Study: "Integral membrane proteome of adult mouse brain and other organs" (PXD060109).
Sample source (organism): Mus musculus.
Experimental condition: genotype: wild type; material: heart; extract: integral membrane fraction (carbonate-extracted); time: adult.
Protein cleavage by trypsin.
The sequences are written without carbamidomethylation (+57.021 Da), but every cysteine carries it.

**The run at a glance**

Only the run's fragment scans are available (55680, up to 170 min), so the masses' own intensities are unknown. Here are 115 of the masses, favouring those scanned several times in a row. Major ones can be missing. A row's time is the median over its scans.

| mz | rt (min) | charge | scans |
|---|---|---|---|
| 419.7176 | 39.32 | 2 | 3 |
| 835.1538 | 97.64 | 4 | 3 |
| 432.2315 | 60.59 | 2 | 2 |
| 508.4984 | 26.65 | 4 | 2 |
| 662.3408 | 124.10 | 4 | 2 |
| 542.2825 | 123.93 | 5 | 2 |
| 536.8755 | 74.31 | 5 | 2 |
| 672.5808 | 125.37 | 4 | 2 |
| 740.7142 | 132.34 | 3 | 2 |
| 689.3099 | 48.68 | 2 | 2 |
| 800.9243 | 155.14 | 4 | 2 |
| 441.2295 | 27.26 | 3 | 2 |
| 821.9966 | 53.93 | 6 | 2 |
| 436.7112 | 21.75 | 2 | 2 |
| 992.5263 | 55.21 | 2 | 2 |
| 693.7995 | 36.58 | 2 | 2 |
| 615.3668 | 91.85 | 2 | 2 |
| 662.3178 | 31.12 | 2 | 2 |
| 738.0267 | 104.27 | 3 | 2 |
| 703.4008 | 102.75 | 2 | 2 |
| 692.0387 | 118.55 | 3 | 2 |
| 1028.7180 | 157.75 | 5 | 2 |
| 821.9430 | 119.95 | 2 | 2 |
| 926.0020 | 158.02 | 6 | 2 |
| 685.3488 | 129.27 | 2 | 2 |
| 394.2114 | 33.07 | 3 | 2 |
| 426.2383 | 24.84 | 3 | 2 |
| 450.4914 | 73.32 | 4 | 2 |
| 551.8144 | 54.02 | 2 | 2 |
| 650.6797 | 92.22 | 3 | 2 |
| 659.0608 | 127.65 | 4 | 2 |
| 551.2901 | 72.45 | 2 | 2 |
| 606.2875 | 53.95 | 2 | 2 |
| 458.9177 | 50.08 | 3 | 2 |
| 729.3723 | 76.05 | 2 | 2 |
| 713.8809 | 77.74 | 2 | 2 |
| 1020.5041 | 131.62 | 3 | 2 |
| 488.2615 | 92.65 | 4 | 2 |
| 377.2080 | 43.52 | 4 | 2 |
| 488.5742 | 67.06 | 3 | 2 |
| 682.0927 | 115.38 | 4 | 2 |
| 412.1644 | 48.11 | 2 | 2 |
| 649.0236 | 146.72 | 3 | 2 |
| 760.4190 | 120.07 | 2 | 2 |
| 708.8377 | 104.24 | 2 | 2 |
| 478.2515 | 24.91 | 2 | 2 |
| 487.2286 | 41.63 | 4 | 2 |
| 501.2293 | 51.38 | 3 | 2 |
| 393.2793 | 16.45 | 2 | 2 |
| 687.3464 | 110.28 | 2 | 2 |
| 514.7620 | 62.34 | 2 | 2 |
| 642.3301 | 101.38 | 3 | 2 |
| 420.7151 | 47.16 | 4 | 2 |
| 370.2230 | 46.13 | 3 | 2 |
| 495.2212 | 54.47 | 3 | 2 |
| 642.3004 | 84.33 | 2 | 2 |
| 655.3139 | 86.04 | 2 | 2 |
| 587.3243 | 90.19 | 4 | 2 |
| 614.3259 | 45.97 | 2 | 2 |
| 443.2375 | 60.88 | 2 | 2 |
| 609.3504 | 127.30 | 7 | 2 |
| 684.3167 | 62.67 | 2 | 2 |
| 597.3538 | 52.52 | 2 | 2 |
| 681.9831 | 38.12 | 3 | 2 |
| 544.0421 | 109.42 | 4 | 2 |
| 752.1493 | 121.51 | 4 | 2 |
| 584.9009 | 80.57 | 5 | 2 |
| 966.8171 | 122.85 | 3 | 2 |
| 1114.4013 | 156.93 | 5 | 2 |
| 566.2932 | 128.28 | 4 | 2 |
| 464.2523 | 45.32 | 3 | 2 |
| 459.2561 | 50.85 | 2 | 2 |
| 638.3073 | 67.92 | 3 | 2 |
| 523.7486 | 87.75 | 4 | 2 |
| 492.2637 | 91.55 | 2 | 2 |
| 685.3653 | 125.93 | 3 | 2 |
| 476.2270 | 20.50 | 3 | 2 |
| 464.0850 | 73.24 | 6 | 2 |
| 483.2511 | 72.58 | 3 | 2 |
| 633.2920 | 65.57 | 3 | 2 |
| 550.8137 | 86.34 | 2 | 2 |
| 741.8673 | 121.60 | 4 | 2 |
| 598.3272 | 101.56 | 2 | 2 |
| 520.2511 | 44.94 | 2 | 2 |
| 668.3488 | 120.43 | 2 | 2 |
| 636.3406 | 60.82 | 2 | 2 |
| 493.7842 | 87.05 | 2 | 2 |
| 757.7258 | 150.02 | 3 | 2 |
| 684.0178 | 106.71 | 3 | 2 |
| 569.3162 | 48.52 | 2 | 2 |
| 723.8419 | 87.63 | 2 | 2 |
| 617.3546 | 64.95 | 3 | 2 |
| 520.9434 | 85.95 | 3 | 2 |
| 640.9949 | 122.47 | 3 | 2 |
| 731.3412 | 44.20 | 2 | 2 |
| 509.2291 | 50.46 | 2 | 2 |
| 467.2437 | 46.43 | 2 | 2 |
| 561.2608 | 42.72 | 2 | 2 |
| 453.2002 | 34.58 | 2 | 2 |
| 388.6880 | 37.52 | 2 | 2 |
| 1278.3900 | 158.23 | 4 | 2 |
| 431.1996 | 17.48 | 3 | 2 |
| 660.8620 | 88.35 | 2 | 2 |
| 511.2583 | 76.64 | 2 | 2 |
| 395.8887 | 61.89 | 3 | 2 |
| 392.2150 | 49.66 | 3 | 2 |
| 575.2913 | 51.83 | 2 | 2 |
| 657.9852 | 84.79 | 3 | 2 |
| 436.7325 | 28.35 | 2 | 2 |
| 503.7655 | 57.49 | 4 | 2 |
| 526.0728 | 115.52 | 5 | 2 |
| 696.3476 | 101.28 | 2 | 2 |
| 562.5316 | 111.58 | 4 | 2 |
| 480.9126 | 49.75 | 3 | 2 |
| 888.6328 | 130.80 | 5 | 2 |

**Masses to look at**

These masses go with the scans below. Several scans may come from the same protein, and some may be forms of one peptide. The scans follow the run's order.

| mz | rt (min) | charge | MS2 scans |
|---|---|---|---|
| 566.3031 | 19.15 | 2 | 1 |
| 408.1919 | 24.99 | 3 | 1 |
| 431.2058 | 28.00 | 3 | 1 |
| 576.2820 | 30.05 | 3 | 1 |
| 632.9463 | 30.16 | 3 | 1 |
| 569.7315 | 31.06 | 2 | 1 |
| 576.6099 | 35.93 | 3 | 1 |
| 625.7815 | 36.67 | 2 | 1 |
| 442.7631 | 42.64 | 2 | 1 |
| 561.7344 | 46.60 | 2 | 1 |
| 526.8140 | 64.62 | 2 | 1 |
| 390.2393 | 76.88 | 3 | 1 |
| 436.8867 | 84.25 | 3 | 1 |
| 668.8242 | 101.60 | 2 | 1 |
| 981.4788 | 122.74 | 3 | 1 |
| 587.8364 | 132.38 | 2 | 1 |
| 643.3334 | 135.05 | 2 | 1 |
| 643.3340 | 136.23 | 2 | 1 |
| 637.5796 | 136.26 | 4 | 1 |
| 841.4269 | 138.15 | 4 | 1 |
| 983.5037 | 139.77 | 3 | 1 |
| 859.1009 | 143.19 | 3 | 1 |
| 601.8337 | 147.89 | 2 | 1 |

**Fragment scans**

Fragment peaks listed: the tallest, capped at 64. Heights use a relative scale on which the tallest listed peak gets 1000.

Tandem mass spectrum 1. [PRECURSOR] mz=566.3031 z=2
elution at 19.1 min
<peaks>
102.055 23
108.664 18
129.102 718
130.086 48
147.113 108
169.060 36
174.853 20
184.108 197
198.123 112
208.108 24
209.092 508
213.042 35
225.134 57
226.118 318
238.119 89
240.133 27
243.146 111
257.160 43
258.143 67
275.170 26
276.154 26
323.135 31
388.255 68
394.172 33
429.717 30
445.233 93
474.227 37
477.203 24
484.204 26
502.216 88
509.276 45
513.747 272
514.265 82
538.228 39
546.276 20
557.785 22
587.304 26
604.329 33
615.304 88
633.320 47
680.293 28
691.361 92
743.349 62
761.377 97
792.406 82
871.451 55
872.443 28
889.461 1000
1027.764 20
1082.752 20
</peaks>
Leading candidate: NKPTSSELQK (almost certain)
Annotation:
102.055: imm E
129.102: y1-H2O
130.086: y1-NH3
147.113: y1
225.134: b2-H2O
226.118: b2-NH3
243.146: b2
257.160: y2-H2O
258.143: y2-NH3
275.170: y2
388.255: y3
445.233: y8^2
502.216: int(PTSSE)
509.276: y9^2
557.785: precursor-NH3^2
587.304: y5-NH3
604.329: y5
615.304: b6
691.361: y6
792.406: y7
871.451: y8-H2O
872.443: y8-NH3
889.461: y8

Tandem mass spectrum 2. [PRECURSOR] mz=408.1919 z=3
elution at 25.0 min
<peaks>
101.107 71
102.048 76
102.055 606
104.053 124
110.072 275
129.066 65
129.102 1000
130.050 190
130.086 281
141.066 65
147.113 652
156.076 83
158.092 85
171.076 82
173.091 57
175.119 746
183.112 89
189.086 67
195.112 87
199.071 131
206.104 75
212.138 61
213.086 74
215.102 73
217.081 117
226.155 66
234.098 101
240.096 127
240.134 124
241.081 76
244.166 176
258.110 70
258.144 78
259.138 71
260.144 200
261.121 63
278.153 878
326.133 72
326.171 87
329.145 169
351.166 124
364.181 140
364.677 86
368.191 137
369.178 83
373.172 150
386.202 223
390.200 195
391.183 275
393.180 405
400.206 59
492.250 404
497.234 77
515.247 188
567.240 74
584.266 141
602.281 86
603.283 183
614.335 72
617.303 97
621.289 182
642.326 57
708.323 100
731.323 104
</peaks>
Leading candidate: KEQESEVDMK (almost certain)
Annotation:
101.107: a1
102.055: imm E
104.053: imm M
129.102: y1-H2O
130.086: y1-NH3
147.113: y1
189.086: int(ES-CO)
199.071: int(ES-H2O)
215.102: int(VD)
217.081: int(ES)
240.096: int(EQ-H2O)
240.134: b2-H2O
258.110: int(EQ)
258.144: b2
260.144: y2-H2O
278.153: y2
368.191: b3-H2O
369.178: b3-NH3
386.202: b3
393.180: y3
492.250: y4
497.234: b4-H2O
515.247: b4
584.266: b5-H2O
602.281: b5
603.283: y5-H2O
621.289: y5
708.323: y6
731.323: b6

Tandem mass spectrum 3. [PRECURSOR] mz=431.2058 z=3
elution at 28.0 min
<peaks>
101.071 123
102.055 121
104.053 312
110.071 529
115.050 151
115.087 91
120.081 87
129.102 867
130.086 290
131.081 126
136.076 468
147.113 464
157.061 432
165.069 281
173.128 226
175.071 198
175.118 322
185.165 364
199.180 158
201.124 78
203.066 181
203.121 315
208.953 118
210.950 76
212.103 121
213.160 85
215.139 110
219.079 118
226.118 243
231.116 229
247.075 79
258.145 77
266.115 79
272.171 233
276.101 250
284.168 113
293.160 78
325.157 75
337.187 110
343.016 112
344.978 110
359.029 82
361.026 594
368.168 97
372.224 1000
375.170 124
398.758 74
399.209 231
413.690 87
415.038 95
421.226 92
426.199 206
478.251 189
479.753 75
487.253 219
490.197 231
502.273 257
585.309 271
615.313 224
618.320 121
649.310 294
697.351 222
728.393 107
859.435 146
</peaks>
Leading candidate: SDMVMIHGHHK (almost certain)
Annotation:
104.053: imm M
110.071: imm H
129.102: y1-H2O
130.086: y1-NH3
147.113: y1
175.071: a2
203.066: b2
231.116: y4-NH3^2
284.168: y2
421.226: y3
478.251: y4
479.753: y8^2
615.313: y5
728.393: y6
859.435: y7

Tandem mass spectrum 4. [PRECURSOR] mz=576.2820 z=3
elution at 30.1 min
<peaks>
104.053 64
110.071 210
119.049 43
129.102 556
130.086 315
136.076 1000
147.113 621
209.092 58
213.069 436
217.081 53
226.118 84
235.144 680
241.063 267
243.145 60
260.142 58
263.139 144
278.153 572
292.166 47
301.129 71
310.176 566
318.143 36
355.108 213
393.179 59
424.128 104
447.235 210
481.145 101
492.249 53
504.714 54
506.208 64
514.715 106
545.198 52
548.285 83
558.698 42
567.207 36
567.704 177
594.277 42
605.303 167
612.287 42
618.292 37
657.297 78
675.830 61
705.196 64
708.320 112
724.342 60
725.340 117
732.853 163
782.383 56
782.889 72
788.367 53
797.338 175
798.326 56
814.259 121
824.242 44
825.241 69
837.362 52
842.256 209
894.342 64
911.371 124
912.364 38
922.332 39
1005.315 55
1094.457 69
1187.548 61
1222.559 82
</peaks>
Relative to scan 2, this peptide measures about 504.27 Da heavier. Recurring here: scan 2's y1, y2, y3, y4 and y6.
Leading candidate: YVNKKEQESEVDMK (almost certain)
Annotation:
104.053: imm M
129.102: y1-H2O
130.086: y1-NH3
136.076: imm Y
147.113: y1
217.081: int(ES)
235.144: a2
243.145: int(NK)
260.142: y2-H2O
263.139: b2
278.153: y2
393.179: y3
492.249: y4
618.292: b10^2
675.830: y11^2
708.320: y6
724.342: y12-NH3^2
725.340: b12^2
732.853: y12^2
782.383: y13^2
782.889: y13^2 M+1
837.362: y7
1094.457: y9
1222.559: y10

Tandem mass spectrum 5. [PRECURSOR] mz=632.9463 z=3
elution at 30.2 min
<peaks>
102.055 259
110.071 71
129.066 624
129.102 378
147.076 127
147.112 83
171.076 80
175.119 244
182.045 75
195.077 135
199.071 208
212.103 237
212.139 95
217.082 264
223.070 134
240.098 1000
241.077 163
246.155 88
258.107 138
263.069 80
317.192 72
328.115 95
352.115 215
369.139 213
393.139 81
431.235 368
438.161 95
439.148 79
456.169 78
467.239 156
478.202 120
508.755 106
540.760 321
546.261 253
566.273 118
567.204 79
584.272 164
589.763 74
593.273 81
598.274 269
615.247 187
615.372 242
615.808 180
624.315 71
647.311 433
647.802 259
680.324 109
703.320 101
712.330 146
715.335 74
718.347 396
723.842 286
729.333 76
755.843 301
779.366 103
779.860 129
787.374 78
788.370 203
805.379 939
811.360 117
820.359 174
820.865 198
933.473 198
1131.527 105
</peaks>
Leading candidate: EQESEVDM(ox)KSATDNAAR (almost certain)
Annotation:
102.055: a1
175.119: y1
199.071: int(ES-H2O)
217.082: int(ES)
240.098: b2-H2O
241.077: b2-NH3
246.155: y2
258.107: b2
263.069: int(DM(ox))
317.192: y3
369.139: b3-H2O
431.235: y4
456.169: b4-H2O
467.239: y9^2
508.755: y10-CH4SO^2
540.760: y10^2
546.261: y5
566.273: y11-CH4SO^2
589.763: y11-NH3^2
598.274: y11^2
615.808: y12-CH4SO^2
647.311: y6
647.802: y12^2
680.324: y13-CH4SO^2
703.320: y13-H2O^2
712.330: y13^2
718.347: y7
723.842: y14-CH4SO^2
755.843: y14^2
787.374: y8-H2O
788.370: y15-CH4SO^2
805.379: y8
811.360: y15-H2O^2
820.359: y15^2
820.865: y15^2 M+1
933.473: y9

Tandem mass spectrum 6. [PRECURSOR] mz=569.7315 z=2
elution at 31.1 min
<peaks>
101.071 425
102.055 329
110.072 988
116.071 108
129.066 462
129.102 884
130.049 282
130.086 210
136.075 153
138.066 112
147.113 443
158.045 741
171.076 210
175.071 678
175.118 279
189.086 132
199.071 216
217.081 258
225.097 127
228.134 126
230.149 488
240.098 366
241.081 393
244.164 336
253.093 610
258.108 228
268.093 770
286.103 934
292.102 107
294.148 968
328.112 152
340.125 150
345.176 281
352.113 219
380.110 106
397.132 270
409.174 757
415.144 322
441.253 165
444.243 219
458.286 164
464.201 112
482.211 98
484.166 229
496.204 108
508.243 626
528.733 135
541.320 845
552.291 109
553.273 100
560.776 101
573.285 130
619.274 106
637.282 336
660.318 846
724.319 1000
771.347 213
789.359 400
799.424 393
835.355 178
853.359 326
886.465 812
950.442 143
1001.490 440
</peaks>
Leading candidate: (fo)-EQESEVDM(ox)K (highly likely)
Annotation:
101.071: imm Q
102.055: imm E
129.102: y1-H2O
130.049: a1
130.086: y1-NH3
147.113: y1
158.045: b1
230.149: y2-CH4SO
258.108: a2
268.093: b2-H2O
286.103: b2
294.148: y2
345.176: y3-CH4SO
397.132: b3-H2O
409.174: y3
415.144: b3
444.243: y4-CH4SO
482.211: y8-H2O^2
484.166: b4-H2O
508.243: y4
573.285: y5-CH4SO
619.274: y5-H2O
637.282: y5
660.318: y6-CH4SO
724.319: y6
789.359: y7-CH4SO
835.355: y7-H2O
853.359: y7

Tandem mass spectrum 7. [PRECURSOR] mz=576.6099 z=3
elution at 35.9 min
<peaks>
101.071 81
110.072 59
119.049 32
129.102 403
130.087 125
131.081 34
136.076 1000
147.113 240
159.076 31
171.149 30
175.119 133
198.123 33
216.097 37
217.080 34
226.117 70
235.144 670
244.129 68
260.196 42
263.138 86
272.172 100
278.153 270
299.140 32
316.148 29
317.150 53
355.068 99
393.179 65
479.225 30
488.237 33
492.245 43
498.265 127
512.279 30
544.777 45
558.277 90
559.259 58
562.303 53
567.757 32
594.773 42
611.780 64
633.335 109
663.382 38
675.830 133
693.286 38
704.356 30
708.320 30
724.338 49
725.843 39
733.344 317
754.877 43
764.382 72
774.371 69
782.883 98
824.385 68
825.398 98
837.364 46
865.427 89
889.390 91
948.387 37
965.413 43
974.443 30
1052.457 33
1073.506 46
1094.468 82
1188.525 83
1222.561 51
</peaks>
Relative to scan 4, the neutral mass is about 0.98 Da heavier. Recurring here: that scan's y2, y3, y4, y6, y7, y9, y10 and y11^2. Moved by the same mass, divided by the ion's charge: that scan's b12^2 to 725.843, y12^2 to 733.344, y13^2 to 782.883.
Leading candidate: YVN(deam)KKEQESEVDMK (almost certain)
Annotation:
101.071: imm Q
129.102: y1-H2O
130.087: y1-NH3
136.076: imm Y
147.113: y1
217.080: int(ES)
235.144: a2
244.129: int(N(deam)K)
263.138: b2
278.153: y2
316.148: int(SEV)
393.179: y3
492.245: y4
611.780: y10^2
675.830: y11^2
708.320: y6
724.338: y12-H2O^2
725.843: b12^2
733.344: y12^2
774.371: y13-NH3^2
782.883: y13^2
837.364: y7
948.387: y8-NH3
965.413: y8
1094.468: y9
1222.561: y10

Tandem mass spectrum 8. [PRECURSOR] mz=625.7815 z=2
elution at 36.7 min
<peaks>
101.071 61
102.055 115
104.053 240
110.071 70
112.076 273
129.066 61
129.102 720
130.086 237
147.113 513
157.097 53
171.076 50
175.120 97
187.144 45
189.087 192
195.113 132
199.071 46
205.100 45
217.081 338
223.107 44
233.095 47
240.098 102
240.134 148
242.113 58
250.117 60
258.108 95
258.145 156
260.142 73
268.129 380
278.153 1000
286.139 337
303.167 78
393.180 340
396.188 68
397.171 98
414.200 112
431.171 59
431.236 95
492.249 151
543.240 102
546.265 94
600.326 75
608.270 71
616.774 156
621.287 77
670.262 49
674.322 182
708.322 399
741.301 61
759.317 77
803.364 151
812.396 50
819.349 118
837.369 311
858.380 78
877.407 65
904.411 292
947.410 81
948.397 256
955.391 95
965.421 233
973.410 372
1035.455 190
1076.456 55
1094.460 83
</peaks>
Relative to scan 2, this peptide measures about 27.99 Da heavier. The peaks in common include scan 2's y1, y2, y3, y4, y5 and y6. Moved by the same mass: that scan's b2 to 286.139, b3 to 414.200, b4 to 543.240, b6 to 759.317.
Leading candidate: (fo)-KEQESEVDMK (highly likely)
Annotation:
101.071: imm Q
102.055: imm E
104.053: imm M
129.102: a1
130.086: y1-NH3
147.113: y1
157.097: b1
189.087: int(ES-CO)
199.071: int(ES-H2O)
217.081: int(ES)
240.098: int(EQ-H2O)
258.108: int(EQ)
258.145: a2
260.142: y2-H2O
268.129: b2-H2O
278.153: y2
286.139: b2
393.180: y3
396.188: b3-H2O
397.171: b3-NH3
414.200: b3
492.249: y4
543.240: b4
616.774: precursor-H2O^2
621.287: y5
708.322: y6
741.301: b6-H2O
759.317: b6
819.349: y7-H2O
837.369: y7
858.380: b7
947.410: y8-H2O
948.397: y8-NH3
955.391: b8-H2O
965.421: y8
973.410: b8
1076.456: y9-H2O
1094.460: y9

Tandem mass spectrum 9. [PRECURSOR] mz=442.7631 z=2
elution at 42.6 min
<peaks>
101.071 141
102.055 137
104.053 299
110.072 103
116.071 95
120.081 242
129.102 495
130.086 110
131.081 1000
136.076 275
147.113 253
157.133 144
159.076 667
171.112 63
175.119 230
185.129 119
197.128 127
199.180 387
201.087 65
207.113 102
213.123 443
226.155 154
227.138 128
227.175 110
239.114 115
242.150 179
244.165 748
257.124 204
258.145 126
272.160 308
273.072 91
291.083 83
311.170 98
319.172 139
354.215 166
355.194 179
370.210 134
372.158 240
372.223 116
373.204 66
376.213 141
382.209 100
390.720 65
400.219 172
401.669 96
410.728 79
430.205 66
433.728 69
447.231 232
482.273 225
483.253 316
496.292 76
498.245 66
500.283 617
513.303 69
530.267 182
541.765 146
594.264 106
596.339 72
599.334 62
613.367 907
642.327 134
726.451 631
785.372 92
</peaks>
Leading candidate: SALIQQPK (almost certain)
Annotation:
101.071: imm Q
129.102: y1-H2O
130.086: y1-NH3
131.081: a2
147.113: y1
157.133: int(AL-CO)
159.076: b2
185.129: int(AL)
199.180: int(LI-CO)
226.155: y2-H2O
227.138: y2-NH3
227.175: int(LI)
242.150: int(IQ)
244.165: y2
257.124: int(QQ)
272.160: b3
354.215: y3-H2O
355.194: y3-NH3
370.210: int(IQQ)
372.223: y3
482.273: y4-H2O
483.253: y4-NH3
500.283: y4
513.303: b5
596.339: y5-NH3
613.367: y5
726.451: y6

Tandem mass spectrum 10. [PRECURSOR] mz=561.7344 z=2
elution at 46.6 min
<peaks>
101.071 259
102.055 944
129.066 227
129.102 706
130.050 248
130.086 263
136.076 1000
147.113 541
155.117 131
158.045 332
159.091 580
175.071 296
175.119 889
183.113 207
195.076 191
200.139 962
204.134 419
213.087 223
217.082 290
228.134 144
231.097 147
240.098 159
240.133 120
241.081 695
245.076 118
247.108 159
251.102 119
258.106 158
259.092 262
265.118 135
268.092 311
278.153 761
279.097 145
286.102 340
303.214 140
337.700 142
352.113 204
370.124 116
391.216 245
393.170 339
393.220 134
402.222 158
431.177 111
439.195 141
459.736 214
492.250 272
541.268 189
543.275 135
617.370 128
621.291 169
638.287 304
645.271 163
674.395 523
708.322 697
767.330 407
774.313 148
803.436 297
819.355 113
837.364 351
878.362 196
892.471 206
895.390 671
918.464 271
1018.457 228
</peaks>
Relative to scan 6, this peptide measures about 15.99 Da lighter. The peaks in common include scan 6's b1, b2 and y1. Shifted by that mass: that scan's y2 to 278.153, y4 to 492.250, y5 to 621.291, y6 to 708.322, y7 to 837.364.
Leading candidate: (fo)-EQESEVDMK (highly likely)
Annotation:
101.071: imm Q
102.055: imm E
129.102: y1-H2O
130.050: a1
130.086: y1-NH3
147.113: y1
158.045: b1
258.106: a2
268.092: b2-H2O
278.153: y2
286.102: b2
431.177: int(SEVD)
492.250: y4
621.291: y5
708.322: y6
819.355: y7-H2O
837.364: y7

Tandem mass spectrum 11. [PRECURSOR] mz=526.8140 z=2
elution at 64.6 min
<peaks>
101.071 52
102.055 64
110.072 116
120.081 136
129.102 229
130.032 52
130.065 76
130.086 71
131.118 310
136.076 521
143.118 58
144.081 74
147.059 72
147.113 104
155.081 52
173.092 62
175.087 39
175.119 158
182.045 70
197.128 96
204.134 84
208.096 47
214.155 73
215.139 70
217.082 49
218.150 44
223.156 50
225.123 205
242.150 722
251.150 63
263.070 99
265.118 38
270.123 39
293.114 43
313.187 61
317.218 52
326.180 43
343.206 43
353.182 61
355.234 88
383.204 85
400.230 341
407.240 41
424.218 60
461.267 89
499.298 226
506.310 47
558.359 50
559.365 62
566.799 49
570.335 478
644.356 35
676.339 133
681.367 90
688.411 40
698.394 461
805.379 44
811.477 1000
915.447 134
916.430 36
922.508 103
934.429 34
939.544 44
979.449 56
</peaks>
Leading candidate: LQLQAVGPAR (almost certain)
Annotation:
101.071: imm Q
155.081: int(GP)
175.119: y1
214.155: a2
225.123: b2-NH3
242.150: b2
313.187: int(LQA)
326.180: y3-NH3
343.206: y3
355.234: b3
383.204: y4-NH3
400.230: y4
499.298: y5
570.335: y6
681.367: y7-NH3
698.394: y7
811.477: y8
922.508: y9-NH3
939.544: y9

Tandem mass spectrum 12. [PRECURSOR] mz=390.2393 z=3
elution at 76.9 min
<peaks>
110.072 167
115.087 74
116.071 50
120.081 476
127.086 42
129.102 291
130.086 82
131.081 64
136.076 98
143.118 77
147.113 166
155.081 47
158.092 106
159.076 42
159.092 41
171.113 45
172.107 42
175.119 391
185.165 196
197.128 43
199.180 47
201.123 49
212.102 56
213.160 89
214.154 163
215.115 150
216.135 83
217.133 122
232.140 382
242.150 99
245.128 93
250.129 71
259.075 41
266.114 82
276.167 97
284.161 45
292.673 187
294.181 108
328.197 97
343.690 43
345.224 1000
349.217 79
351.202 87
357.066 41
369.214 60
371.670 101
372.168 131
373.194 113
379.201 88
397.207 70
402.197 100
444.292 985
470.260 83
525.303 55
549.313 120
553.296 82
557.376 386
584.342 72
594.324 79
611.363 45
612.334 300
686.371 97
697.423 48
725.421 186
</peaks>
Leading candidate: SKEGPLLVLGR (almost certain)
Annotation:
127.086: int(GP-CO)
143.118: int(LG-CO)
155.081: int(GP)
158.092: y1-NH3
171.113: int(LG)
175.119: y1
185.165: int(LV-CO)
213.160: int(LV)
215.115: y2-NH3
216.135: b2
232.140: y2
250.129: b5^2
328.197: y3-NH3
345.224: y3
397.207: int(EGPL)
402.197: b4
444.292: y4
557.376: y5
584.342: a6
594.324: b6-H2O
612.334: b6
697.423: a7
725.421: b7

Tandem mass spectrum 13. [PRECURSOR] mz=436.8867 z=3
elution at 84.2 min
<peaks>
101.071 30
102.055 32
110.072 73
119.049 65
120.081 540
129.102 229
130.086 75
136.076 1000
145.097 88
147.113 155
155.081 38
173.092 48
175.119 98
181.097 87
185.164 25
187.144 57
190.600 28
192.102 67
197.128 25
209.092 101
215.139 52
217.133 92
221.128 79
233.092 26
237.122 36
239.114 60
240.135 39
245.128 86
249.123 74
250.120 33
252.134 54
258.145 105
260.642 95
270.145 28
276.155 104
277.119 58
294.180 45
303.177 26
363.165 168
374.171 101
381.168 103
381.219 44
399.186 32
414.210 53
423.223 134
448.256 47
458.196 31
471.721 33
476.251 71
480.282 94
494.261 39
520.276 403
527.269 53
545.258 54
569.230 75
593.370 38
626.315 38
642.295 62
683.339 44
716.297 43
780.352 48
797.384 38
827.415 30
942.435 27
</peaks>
Leading candidate: EPATINYPFEK (almost certain)
Annotation:
102.055: a1
120.081: imm F
129.102: y1-H2O
130.086: y1-NH3
136.076: imm Y
145.097: int(AT-CO)
147.113: y1
155.081: int(AT-H2O)
173.092: int(AT)
187.144: int(TI-CO)
197.128: int(TI-H2O)
209.092: b2-H2O
215.139: int(TI)
217.133: int(PF-CO)
245.128: int(PF)
249.123: int(FE-CO)
258.145: y2-H2O
260.642: y4^2
270.145: a3
276.155: y2
277.119: int(FE)
374.171: int(PFE)
399.186: b4
423.223: y3
494.261: b5-H2O
520.276: y4
626.315: b6
683.339: y5
780.352: y6-NH3
797.384: y6

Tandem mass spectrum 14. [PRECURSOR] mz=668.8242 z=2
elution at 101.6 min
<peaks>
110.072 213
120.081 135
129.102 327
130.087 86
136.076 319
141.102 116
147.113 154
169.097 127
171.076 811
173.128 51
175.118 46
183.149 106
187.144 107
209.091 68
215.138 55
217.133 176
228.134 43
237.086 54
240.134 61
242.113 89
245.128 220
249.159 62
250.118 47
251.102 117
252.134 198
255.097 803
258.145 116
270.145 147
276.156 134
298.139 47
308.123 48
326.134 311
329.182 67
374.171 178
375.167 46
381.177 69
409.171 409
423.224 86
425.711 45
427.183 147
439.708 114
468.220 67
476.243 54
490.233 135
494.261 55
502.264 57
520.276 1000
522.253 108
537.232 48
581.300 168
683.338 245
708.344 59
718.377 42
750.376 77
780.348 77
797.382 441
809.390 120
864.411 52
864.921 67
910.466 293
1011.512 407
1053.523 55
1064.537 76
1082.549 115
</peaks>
Against scan 13, this peptide measures about 28.00 Da heavier. The peaks in common include scan 13's y1, y2, y3, y4, y5 and y6. Shifted by that mass: that scan's b4 to 427.183.
Leading candidate: (fo)-EPATINYPFEK (highly likely)
Annotation:
120.081: imm F
129.102: y1-H2O
130.087: y1-NH3
136.076: imm Y
141.102: int(PA-CO)
147.113: y1
169.097: int(PA)
187.144: int(TI-CO)
215.138: int(TI)
217.133: int(PF-CO)
228.134: int(IN)
237.086: b2-H2O
245.128: int(PF)
252.134: int(PAT-H2O)
255.097: b2
258.145: y2-H2O
270.145: int(PAT)
276.156: y2
298.139: a3
308.123: b3-H2O
326.134: b3
329.182: int(TIN)
374.171: int(PFE)
375.167: int(NYP)
409.171: b4-H2O
423.224: y3
427.183: b4
502.264: y4-H2O
520.276: y4
522.253: b5-H2O
537.232: int(YPFE)
581.300: y10-H2O^2
683.338: y5
780.348: y6-NH3
797.382: y6
910.466: y7
1011.512: y8
1064.537: y9-H2O
1082.549: y9

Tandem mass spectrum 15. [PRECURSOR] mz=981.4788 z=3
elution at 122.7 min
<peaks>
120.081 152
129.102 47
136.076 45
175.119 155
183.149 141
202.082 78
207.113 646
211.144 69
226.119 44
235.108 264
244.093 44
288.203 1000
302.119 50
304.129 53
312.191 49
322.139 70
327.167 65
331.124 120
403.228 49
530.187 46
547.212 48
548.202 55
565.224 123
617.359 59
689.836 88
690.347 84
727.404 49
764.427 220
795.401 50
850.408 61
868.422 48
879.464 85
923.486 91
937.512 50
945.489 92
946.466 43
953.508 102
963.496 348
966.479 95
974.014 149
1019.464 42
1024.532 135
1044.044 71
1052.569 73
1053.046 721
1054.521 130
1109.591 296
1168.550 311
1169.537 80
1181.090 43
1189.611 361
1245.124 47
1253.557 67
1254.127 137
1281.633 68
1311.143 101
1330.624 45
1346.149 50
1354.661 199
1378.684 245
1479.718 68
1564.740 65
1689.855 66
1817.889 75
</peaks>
Leading candidate: SFSNECLGTTRPITPIDSSDFTLDIR (almost certain)
Annotation:
120.081: imm F
175.119: y1
183.149: int(PI-CO)
202.082: int(SN)
207.113: a2
211.144: int(PI)
235.108: b2
244.093: int(NE)
288.203: y2
304.129: b3-H2O
312.191: int(PIT)
322.139: b3
331.124: int(SNE)
403.228: y3
547.212: b5-H2O
548.202: b5-NH3
565.224: b5
617.359: y5
689.836: y12^2
764.427: y6
879.464: y7
923.486: y16^2
966.479: y8
974.014: y17^2
1024.532: y18^2
1044.044: y19-H2O^2
1053.046: y19^2
1109.591: y20^2
1168.550: y10
1181.090: y21-NH3^2
1189.611: y21^2
1245.124: y22-H2O^2
1253.557: b11
1254.127: y22^2
1281.633: y11
1311.143: y23^2
1346.149: y24-NH3^2
1354.661: y24^2
1378.684: y12
1479.718: y13
1564.740: b14
1689.855: y15

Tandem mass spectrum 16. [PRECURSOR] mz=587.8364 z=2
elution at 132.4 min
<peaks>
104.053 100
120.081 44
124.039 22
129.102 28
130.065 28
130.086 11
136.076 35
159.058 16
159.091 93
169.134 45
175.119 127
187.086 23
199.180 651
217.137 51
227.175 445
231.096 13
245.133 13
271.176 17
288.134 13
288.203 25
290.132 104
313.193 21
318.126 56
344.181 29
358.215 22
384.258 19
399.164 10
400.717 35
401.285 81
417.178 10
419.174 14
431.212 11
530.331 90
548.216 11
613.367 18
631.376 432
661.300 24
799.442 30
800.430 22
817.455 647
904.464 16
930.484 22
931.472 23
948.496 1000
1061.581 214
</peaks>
Leading candidate: ILMWTELIR (almost certain)
Annotation:
104.053: imm M
159.091: imm W
175.119: y1
199.180: a2
217.137: int(LM-CO)
227.175: b2
231.096: int(TE)
245.133: int(LM)
271.176: y2-NH3
288.134: int(WT)
288.203: y2
290.132: int(MW-CO)
318.126: int(MW)
344.181: int(TEL)
358.215: b3
384.258: y3-NH3
399.164: int(WTE-H2O)
400.717: y6-NH3^2
401.285: y3
417.178: int(WTE)
419.174: int(MWT)
431.212: int(LMW)
530.331: y4
548.216: int(MWTE)
613.367: y5-H2O
631.376: y5
799.442: y6-H2O
800.430: y6-NH3
817.455: y6
930.484: y7-H2O
931.472: y7-NH3
948.496: y7
1061.581: y8

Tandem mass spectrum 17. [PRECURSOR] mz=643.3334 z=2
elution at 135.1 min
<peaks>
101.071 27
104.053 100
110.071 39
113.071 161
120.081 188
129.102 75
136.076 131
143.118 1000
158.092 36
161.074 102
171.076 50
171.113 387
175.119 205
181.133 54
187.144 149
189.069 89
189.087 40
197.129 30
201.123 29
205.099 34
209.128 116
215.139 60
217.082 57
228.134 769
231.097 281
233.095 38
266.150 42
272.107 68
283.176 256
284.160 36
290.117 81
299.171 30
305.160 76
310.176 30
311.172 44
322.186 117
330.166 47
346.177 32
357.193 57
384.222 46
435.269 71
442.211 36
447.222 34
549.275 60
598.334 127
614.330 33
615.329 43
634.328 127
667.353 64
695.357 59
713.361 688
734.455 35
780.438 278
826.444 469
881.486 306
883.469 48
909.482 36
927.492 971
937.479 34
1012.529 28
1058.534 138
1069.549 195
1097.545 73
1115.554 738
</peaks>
Leading candidate: GLGMTLS(fo)YLFR (highly likely)
Annotation:
104.053: imm M
120.081: imm F
136.076: imm Y
143.118: a2
158.092: y1-NH3
161.074: int(GM-CO)
171.113: b2
175.119: y1
187.144: int(TL-CO)
189.069: int(GM)
197.129: int(TL-H2O)
205.099: int(MT-CO)
215.139: int(TL)
228.134: b3
233.095: int(MT)
272.107: int(GMT-H2O)
290.117: int(GMT)
305.160: y2-NH3
322.186: y2
330.166: int(TLS(fo))
346.177: int(MTL)
435.269: y3
442.211: b5-H2O
549.275: y9-H2O^2
598.334: y4
634.328: precursor-H2O^2
695.357: y5-H2O
713.361: y5
826.444: y6
909.482: y7-H2O
927.492: y7
1058.534: y8
1097.545: y9-H2O
1115.554: y9

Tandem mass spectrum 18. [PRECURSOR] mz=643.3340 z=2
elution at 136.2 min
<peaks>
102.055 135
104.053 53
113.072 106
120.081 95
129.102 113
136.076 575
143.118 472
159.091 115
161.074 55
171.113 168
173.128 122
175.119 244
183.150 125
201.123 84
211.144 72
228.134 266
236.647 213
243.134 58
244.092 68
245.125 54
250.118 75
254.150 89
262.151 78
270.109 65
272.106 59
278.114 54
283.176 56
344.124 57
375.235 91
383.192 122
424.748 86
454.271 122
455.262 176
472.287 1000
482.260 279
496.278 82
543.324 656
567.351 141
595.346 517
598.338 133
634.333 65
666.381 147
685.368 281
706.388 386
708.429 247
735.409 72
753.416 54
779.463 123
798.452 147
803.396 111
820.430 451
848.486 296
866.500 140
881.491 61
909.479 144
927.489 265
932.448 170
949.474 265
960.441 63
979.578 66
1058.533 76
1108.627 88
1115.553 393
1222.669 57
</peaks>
Same precursor as scan 17. A modification may sit on another residue here, which would move the fragments between the two sites. Shared peaks include scan 17's b2, b3, y1, y4, y7, y8 and y9.
Leading candidate: GLGMT(fo)LSYLFR (highly likely)
Annotation:
104.053: imm M
120.081: imm F
136.076: imm Y
143.118: a2
171.113: b2
175.119: y1
228.134: b3
598.338: y4
634.333: precursor-H2O^2
685.368: y5
798.452: y6
909.479: y7-H2O
927.489: y7
1058.533: y8
1115.553: y9

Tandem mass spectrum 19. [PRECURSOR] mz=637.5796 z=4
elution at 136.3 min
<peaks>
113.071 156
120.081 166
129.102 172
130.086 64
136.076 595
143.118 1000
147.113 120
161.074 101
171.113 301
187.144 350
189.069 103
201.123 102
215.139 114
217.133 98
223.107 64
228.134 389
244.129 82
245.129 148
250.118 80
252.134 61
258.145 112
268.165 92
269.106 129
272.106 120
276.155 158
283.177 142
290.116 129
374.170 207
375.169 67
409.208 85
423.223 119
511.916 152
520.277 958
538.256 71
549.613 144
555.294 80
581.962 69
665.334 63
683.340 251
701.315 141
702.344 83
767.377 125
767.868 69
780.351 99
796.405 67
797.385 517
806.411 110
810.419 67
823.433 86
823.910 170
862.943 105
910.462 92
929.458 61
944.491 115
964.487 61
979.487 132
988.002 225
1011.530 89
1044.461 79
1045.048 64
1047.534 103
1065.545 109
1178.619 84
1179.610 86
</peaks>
Compared with scan 13, the neutral mass is about 1238.65 Da heavier. The peaks in common include scan 13's y1, y2, y3, y4, y5 and y6.
Leading candidate: GLGMTLSYLFREPATINYPFEK (almost certain)
Annotation:
120.081: imm F
129.102: y1-H2O
130.086: y1-NH3
136.076: imm Y
143.118: a2
147.113: y1
161.074: int(GM-CO)
171.113: b2
187.144: int(TL-CO)
189.069: int(GM)
201.123: int(LS)
215.139: int(TL)
217.133: int(PF-CO)
228.134: b3
245.129: int(PF)
258.145: y2-H2O
272.106: int(GMT-H2O)
276.155: y2
290.116: int(GMT)
374.170: int(PFE)
375.169: int(NYP)
423.223: y3
520.277: y4
555.294: b6-H2O
665.334: y5-H2O
683.340: y5
780.351: y6-NH3
797.385: y6
806.411: y13^2
810.419: b15-H2O^2
910.462: y7
944.491: y15^2
979.487: y16-NH3^2
988.002: y16^2
1065.545: b10-H2O
1179.610: y10

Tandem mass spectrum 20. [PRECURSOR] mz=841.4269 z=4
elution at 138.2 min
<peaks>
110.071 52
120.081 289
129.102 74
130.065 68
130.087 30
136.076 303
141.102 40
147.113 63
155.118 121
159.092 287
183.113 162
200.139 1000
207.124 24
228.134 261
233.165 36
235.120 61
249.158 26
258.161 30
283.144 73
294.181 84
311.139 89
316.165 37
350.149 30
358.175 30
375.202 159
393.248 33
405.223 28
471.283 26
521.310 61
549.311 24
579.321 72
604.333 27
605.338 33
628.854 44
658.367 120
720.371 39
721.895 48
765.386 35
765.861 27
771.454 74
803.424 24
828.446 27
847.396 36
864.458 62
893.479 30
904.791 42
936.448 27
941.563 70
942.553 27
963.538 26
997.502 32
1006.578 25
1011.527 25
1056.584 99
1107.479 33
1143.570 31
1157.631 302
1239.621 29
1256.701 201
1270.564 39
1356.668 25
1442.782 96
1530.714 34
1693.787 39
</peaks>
Leading candidate: NLFYLPHGLSIDTDGNYWVTDVALHQVFK (almost certain)
Annotation:
110.071: imm H
120.081: imm F
129.102: y1-H2O
130.087: y1-NH3
136.076: imm Y
147.113: y1
159.092: imm W
200.139: a2
207.124: int(PH-CO)
228.134: b2
235.120: int(PH)
283.144: int(FY-CO)
294.181: y2
311.139: int(FY)
350.149: int(YW)
358.175: b3-NH3
375.202: b3
393.248: y3
405.223: int(LPHG)
471.283: y8^2
521.310: y4
579.321: y10^2
605.338: int(PHGLSI)
628.854: y11^2
658.367: y5
721.895: y12^2
771.454: y6
803.424: y13^2
904.791: y24^3
941.563: y8
1056.584: y9
1157.631: y10
1239.621: y22^2
1256.701: y11
1356.668: y24^2
1442.782: y12

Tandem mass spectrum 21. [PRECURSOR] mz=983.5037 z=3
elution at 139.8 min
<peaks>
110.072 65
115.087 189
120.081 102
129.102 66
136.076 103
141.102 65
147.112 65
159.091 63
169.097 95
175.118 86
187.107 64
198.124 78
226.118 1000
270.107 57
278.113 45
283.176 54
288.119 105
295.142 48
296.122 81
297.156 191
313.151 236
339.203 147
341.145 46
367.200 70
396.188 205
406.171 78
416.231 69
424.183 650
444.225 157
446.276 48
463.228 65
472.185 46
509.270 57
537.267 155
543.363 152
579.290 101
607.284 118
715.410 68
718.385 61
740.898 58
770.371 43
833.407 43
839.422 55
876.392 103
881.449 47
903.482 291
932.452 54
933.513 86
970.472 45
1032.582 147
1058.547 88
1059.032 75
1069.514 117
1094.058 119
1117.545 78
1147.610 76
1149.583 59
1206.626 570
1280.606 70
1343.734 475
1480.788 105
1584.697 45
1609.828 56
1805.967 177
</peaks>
Leading candidate: (pyro)-QSPQLPQAFYPVEHPVDVAFGDILAAR (almost certain)
Annotation:
110.072: imm H
120.081: imm F
136.076: imm Y
175.118: y1
198.124: int(PQ-CO)
226.118: int(PQ)
278.113: b3-H2O
295.142: int(SPQ-H2O)
296.122: b3
297.156: int(PQA)
313.151: int(SPQ)
339.203: int(PQL)
396.188: a4
406.171: b4-H2O
424.183: b4
444.225: int(PQAF)
463.228: int(PVEH)
509.270: a5
537.267: b5
543.363: y5
607.284: int(PQAFY)
715.410: y7
740.898: y14^2
833.407: b8
903.482: y17^2
933.513: y9
1032.582: y10
1058.547: y19^2
1094.058: y20^2
1117.545: b20^2
1147.610: y11
1149.583: y21-NH3^2
1206.626: y22^2
1343.734: y13
1480.788: y14
1609.828: y15
1805.967: y17

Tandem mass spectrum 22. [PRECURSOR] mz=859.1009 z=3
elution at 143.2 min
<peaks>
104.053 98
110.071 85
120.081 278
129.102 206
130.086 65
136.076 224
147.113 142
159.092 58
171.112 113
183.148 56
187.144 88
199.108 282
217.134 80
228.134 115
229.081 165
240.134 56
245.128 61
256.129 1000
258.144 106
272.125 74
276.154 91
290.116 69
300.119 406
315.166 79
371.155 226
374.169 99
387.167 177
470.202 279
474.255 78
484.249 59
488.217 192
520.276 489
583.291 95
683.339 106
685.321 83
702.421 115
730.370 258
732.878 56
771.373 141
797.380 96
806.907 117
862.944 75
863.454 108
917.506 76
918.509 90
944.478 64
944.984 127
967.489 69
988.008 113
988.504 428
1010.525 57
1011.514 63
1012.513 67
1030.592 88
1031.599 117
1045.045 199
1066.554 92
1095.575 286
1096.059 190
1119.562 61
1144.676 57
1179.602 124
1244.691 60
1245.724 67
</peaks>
Compared with scan 19, this peptide measures about 27.99 Da heavier. The peaks in common include scan 19's y1, y2, y4, y5, y6, y10, y15^2 and y16^2. Moved by the same mass: scan 19's b2 to 199.108, b3 to 256.129.
Leading candidate: (fo)-GLGMTLSYLFREPATINYPFEK (highly likely)
Annotation:
104.053: imm M
120.081: imm F
129.102: y1-H2O
130.086: y1-NH3
136.076: imm Y
147.113: y1
171.112: a2
199.108: b2
217.134: int(PF-CO)
228.134: a3
245.128: int(PF)
256.129: b3
258.144: y2-H2O
276.154: y2
290.116: int(GMT)
374.169: int(PFE)
387.167: b4
470.202: b5-H2O
488.217: b5
520.276: y4
583.291: b6-H2O
683.339: y5
732.878: y12^2
797.380: y6
862.944: y14^2
944.478: y15^2
944.984: y15^2 M+1
988.008: y16^2
1011.514: y8
1012.513: y8 M+1
1179.602: y10

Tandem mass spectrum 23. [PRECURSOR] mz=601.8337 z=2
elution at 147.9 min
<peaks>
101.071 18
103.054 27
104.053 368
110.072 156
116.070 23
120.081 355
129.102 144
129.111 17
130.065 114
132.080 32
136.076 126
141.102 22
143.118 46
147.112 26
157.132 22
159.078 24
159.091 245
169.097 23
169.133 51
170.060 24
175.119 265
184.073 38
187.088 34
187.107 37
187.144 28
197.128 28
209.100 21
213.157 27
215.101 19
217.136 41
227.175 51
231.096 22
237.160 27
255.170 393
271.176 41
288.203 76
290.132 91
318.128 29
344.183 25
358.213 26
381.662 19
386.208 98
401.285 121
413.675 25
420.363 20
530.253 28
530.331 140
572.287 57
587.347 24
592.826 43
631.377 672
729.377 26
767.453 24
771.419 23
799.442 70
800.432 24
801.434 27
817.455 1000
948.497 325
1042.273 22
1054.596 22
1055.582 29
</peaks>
Relative to scan 16, the neutral mass is about 27.99 Da heavier. Shared peaks include scan 16's y1, y2, y3, y4, y5, y6 and y7. Moved by the same mass: that scan's b2 to 255.170, b3 to 386.208.
Leading candidate: (fo)-ILMWTELIR (highly likely)
Annotation:
104.053: imm M
159.091: imm W
175.119: y1
227.175: a2
231.096: int(TE)
237.160: b2-H2O
255.170: b2
271.176: y2-NH3
288.203: y2
290.132: int(MW-CO)
318.128: int(MW)
344.183: int(TEL)
358.213: a3
386.208: b3
401.285: y3
530.331: y4
572.287: b4
592.826: precursor-H2O^2
631.377: y5
799.442: y6-H2O
800.432: y6-NH3
817.455: y6
948.497: y7

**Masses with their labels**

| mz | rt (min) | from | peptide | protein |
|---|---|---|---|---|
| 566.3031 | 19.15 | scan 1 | NKPTSSELQK | Pam |
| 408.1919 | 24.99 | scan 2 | KEQESEVDMK | Ndufs8 |
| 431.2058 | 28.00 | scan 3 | SDMVMIHGHHK | Pam |
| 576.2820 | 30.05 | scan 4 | YVNKKEQESEVDMK | Ndufs8 |
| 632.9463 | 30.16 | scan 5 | EQESEVDM(ox)KSATDNAAR | Ndufs8 |
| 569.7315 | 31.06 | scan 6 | (fo)-EQESEVDM(ox)K | Ndufs8 |
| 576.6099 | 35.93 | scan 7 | YVN(deam)KKEQESEVDMK | Ndufs8 |
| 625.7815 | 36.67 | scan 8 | (fo)-KEQESEVDMK | Ndufs8 |
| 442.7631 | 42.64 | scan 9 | SALIQQPK | Pam |
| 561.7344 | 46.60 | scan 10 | (fo)-EQESEVDMK | Ndufs8 |
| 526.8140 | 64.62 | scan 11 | LQLQAVGPAR | Slc25a29 |
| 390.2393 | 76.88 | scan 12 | SKEGPLLVLGR | Pam |
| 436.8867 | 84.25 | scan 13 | EPATINYPFEK | Ndufs8 |
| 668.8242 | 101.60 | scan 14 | (fo)-EPATINYPFEK | Ndufs8 |
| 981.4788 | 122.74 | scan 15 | SFSNECLGTTRPITPIDSSDFTLDIR | Pam |
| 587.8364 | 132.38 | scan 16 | ILMWTELIR | Ndufs8 |
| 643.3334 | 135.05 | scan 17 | GLGMTLS(fo)YLFR | Ndufs8 |
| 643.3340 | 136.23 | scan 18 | GLGMT(fo)LSYLFR | Ndufs8 |
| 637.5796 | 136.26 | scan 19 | GLGMTLSYLFREPATINYPFEK | Ndufs8 |
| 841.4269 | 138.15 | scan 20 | NLFYLPHGLSIDTDGNYWVTDVALHQVFK | Pam |
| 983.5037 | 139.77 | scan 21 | (pyro)-QSPQLPQAFYPVEHPVDVAFGDILAAR | Pam |
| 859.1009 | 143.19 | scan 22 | (fo)-GLGMTLSYLFREPATINYPFEK | Ndufs8 |
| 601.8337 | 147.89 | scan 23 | (fo)-ILMWTELIR | Ndufs8 |

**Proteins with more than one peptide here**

- Scans 1, 3, 9, 12, 15, 20 and 21: 7 peptides of Peptidyl-glycine alpha-amidating monooxygenase (Pam, P97467). These scans cover residues 41-66, 265-291, 357-367, 375-382, 579-607, 612-622 and 846-855 of its 979 residues.
- Scans 2, 4, 5, 6, 7, 8, 10, 13, 14, 16, 17, 18, 19, 22 and 23: 8 peptides of NADH dehydrogenase [ubiquinone] iron-sulfur protein 8, mitochondrial (Ndufs8, Q8K3J1). These scans cover residues 38-90 of its 212 residues.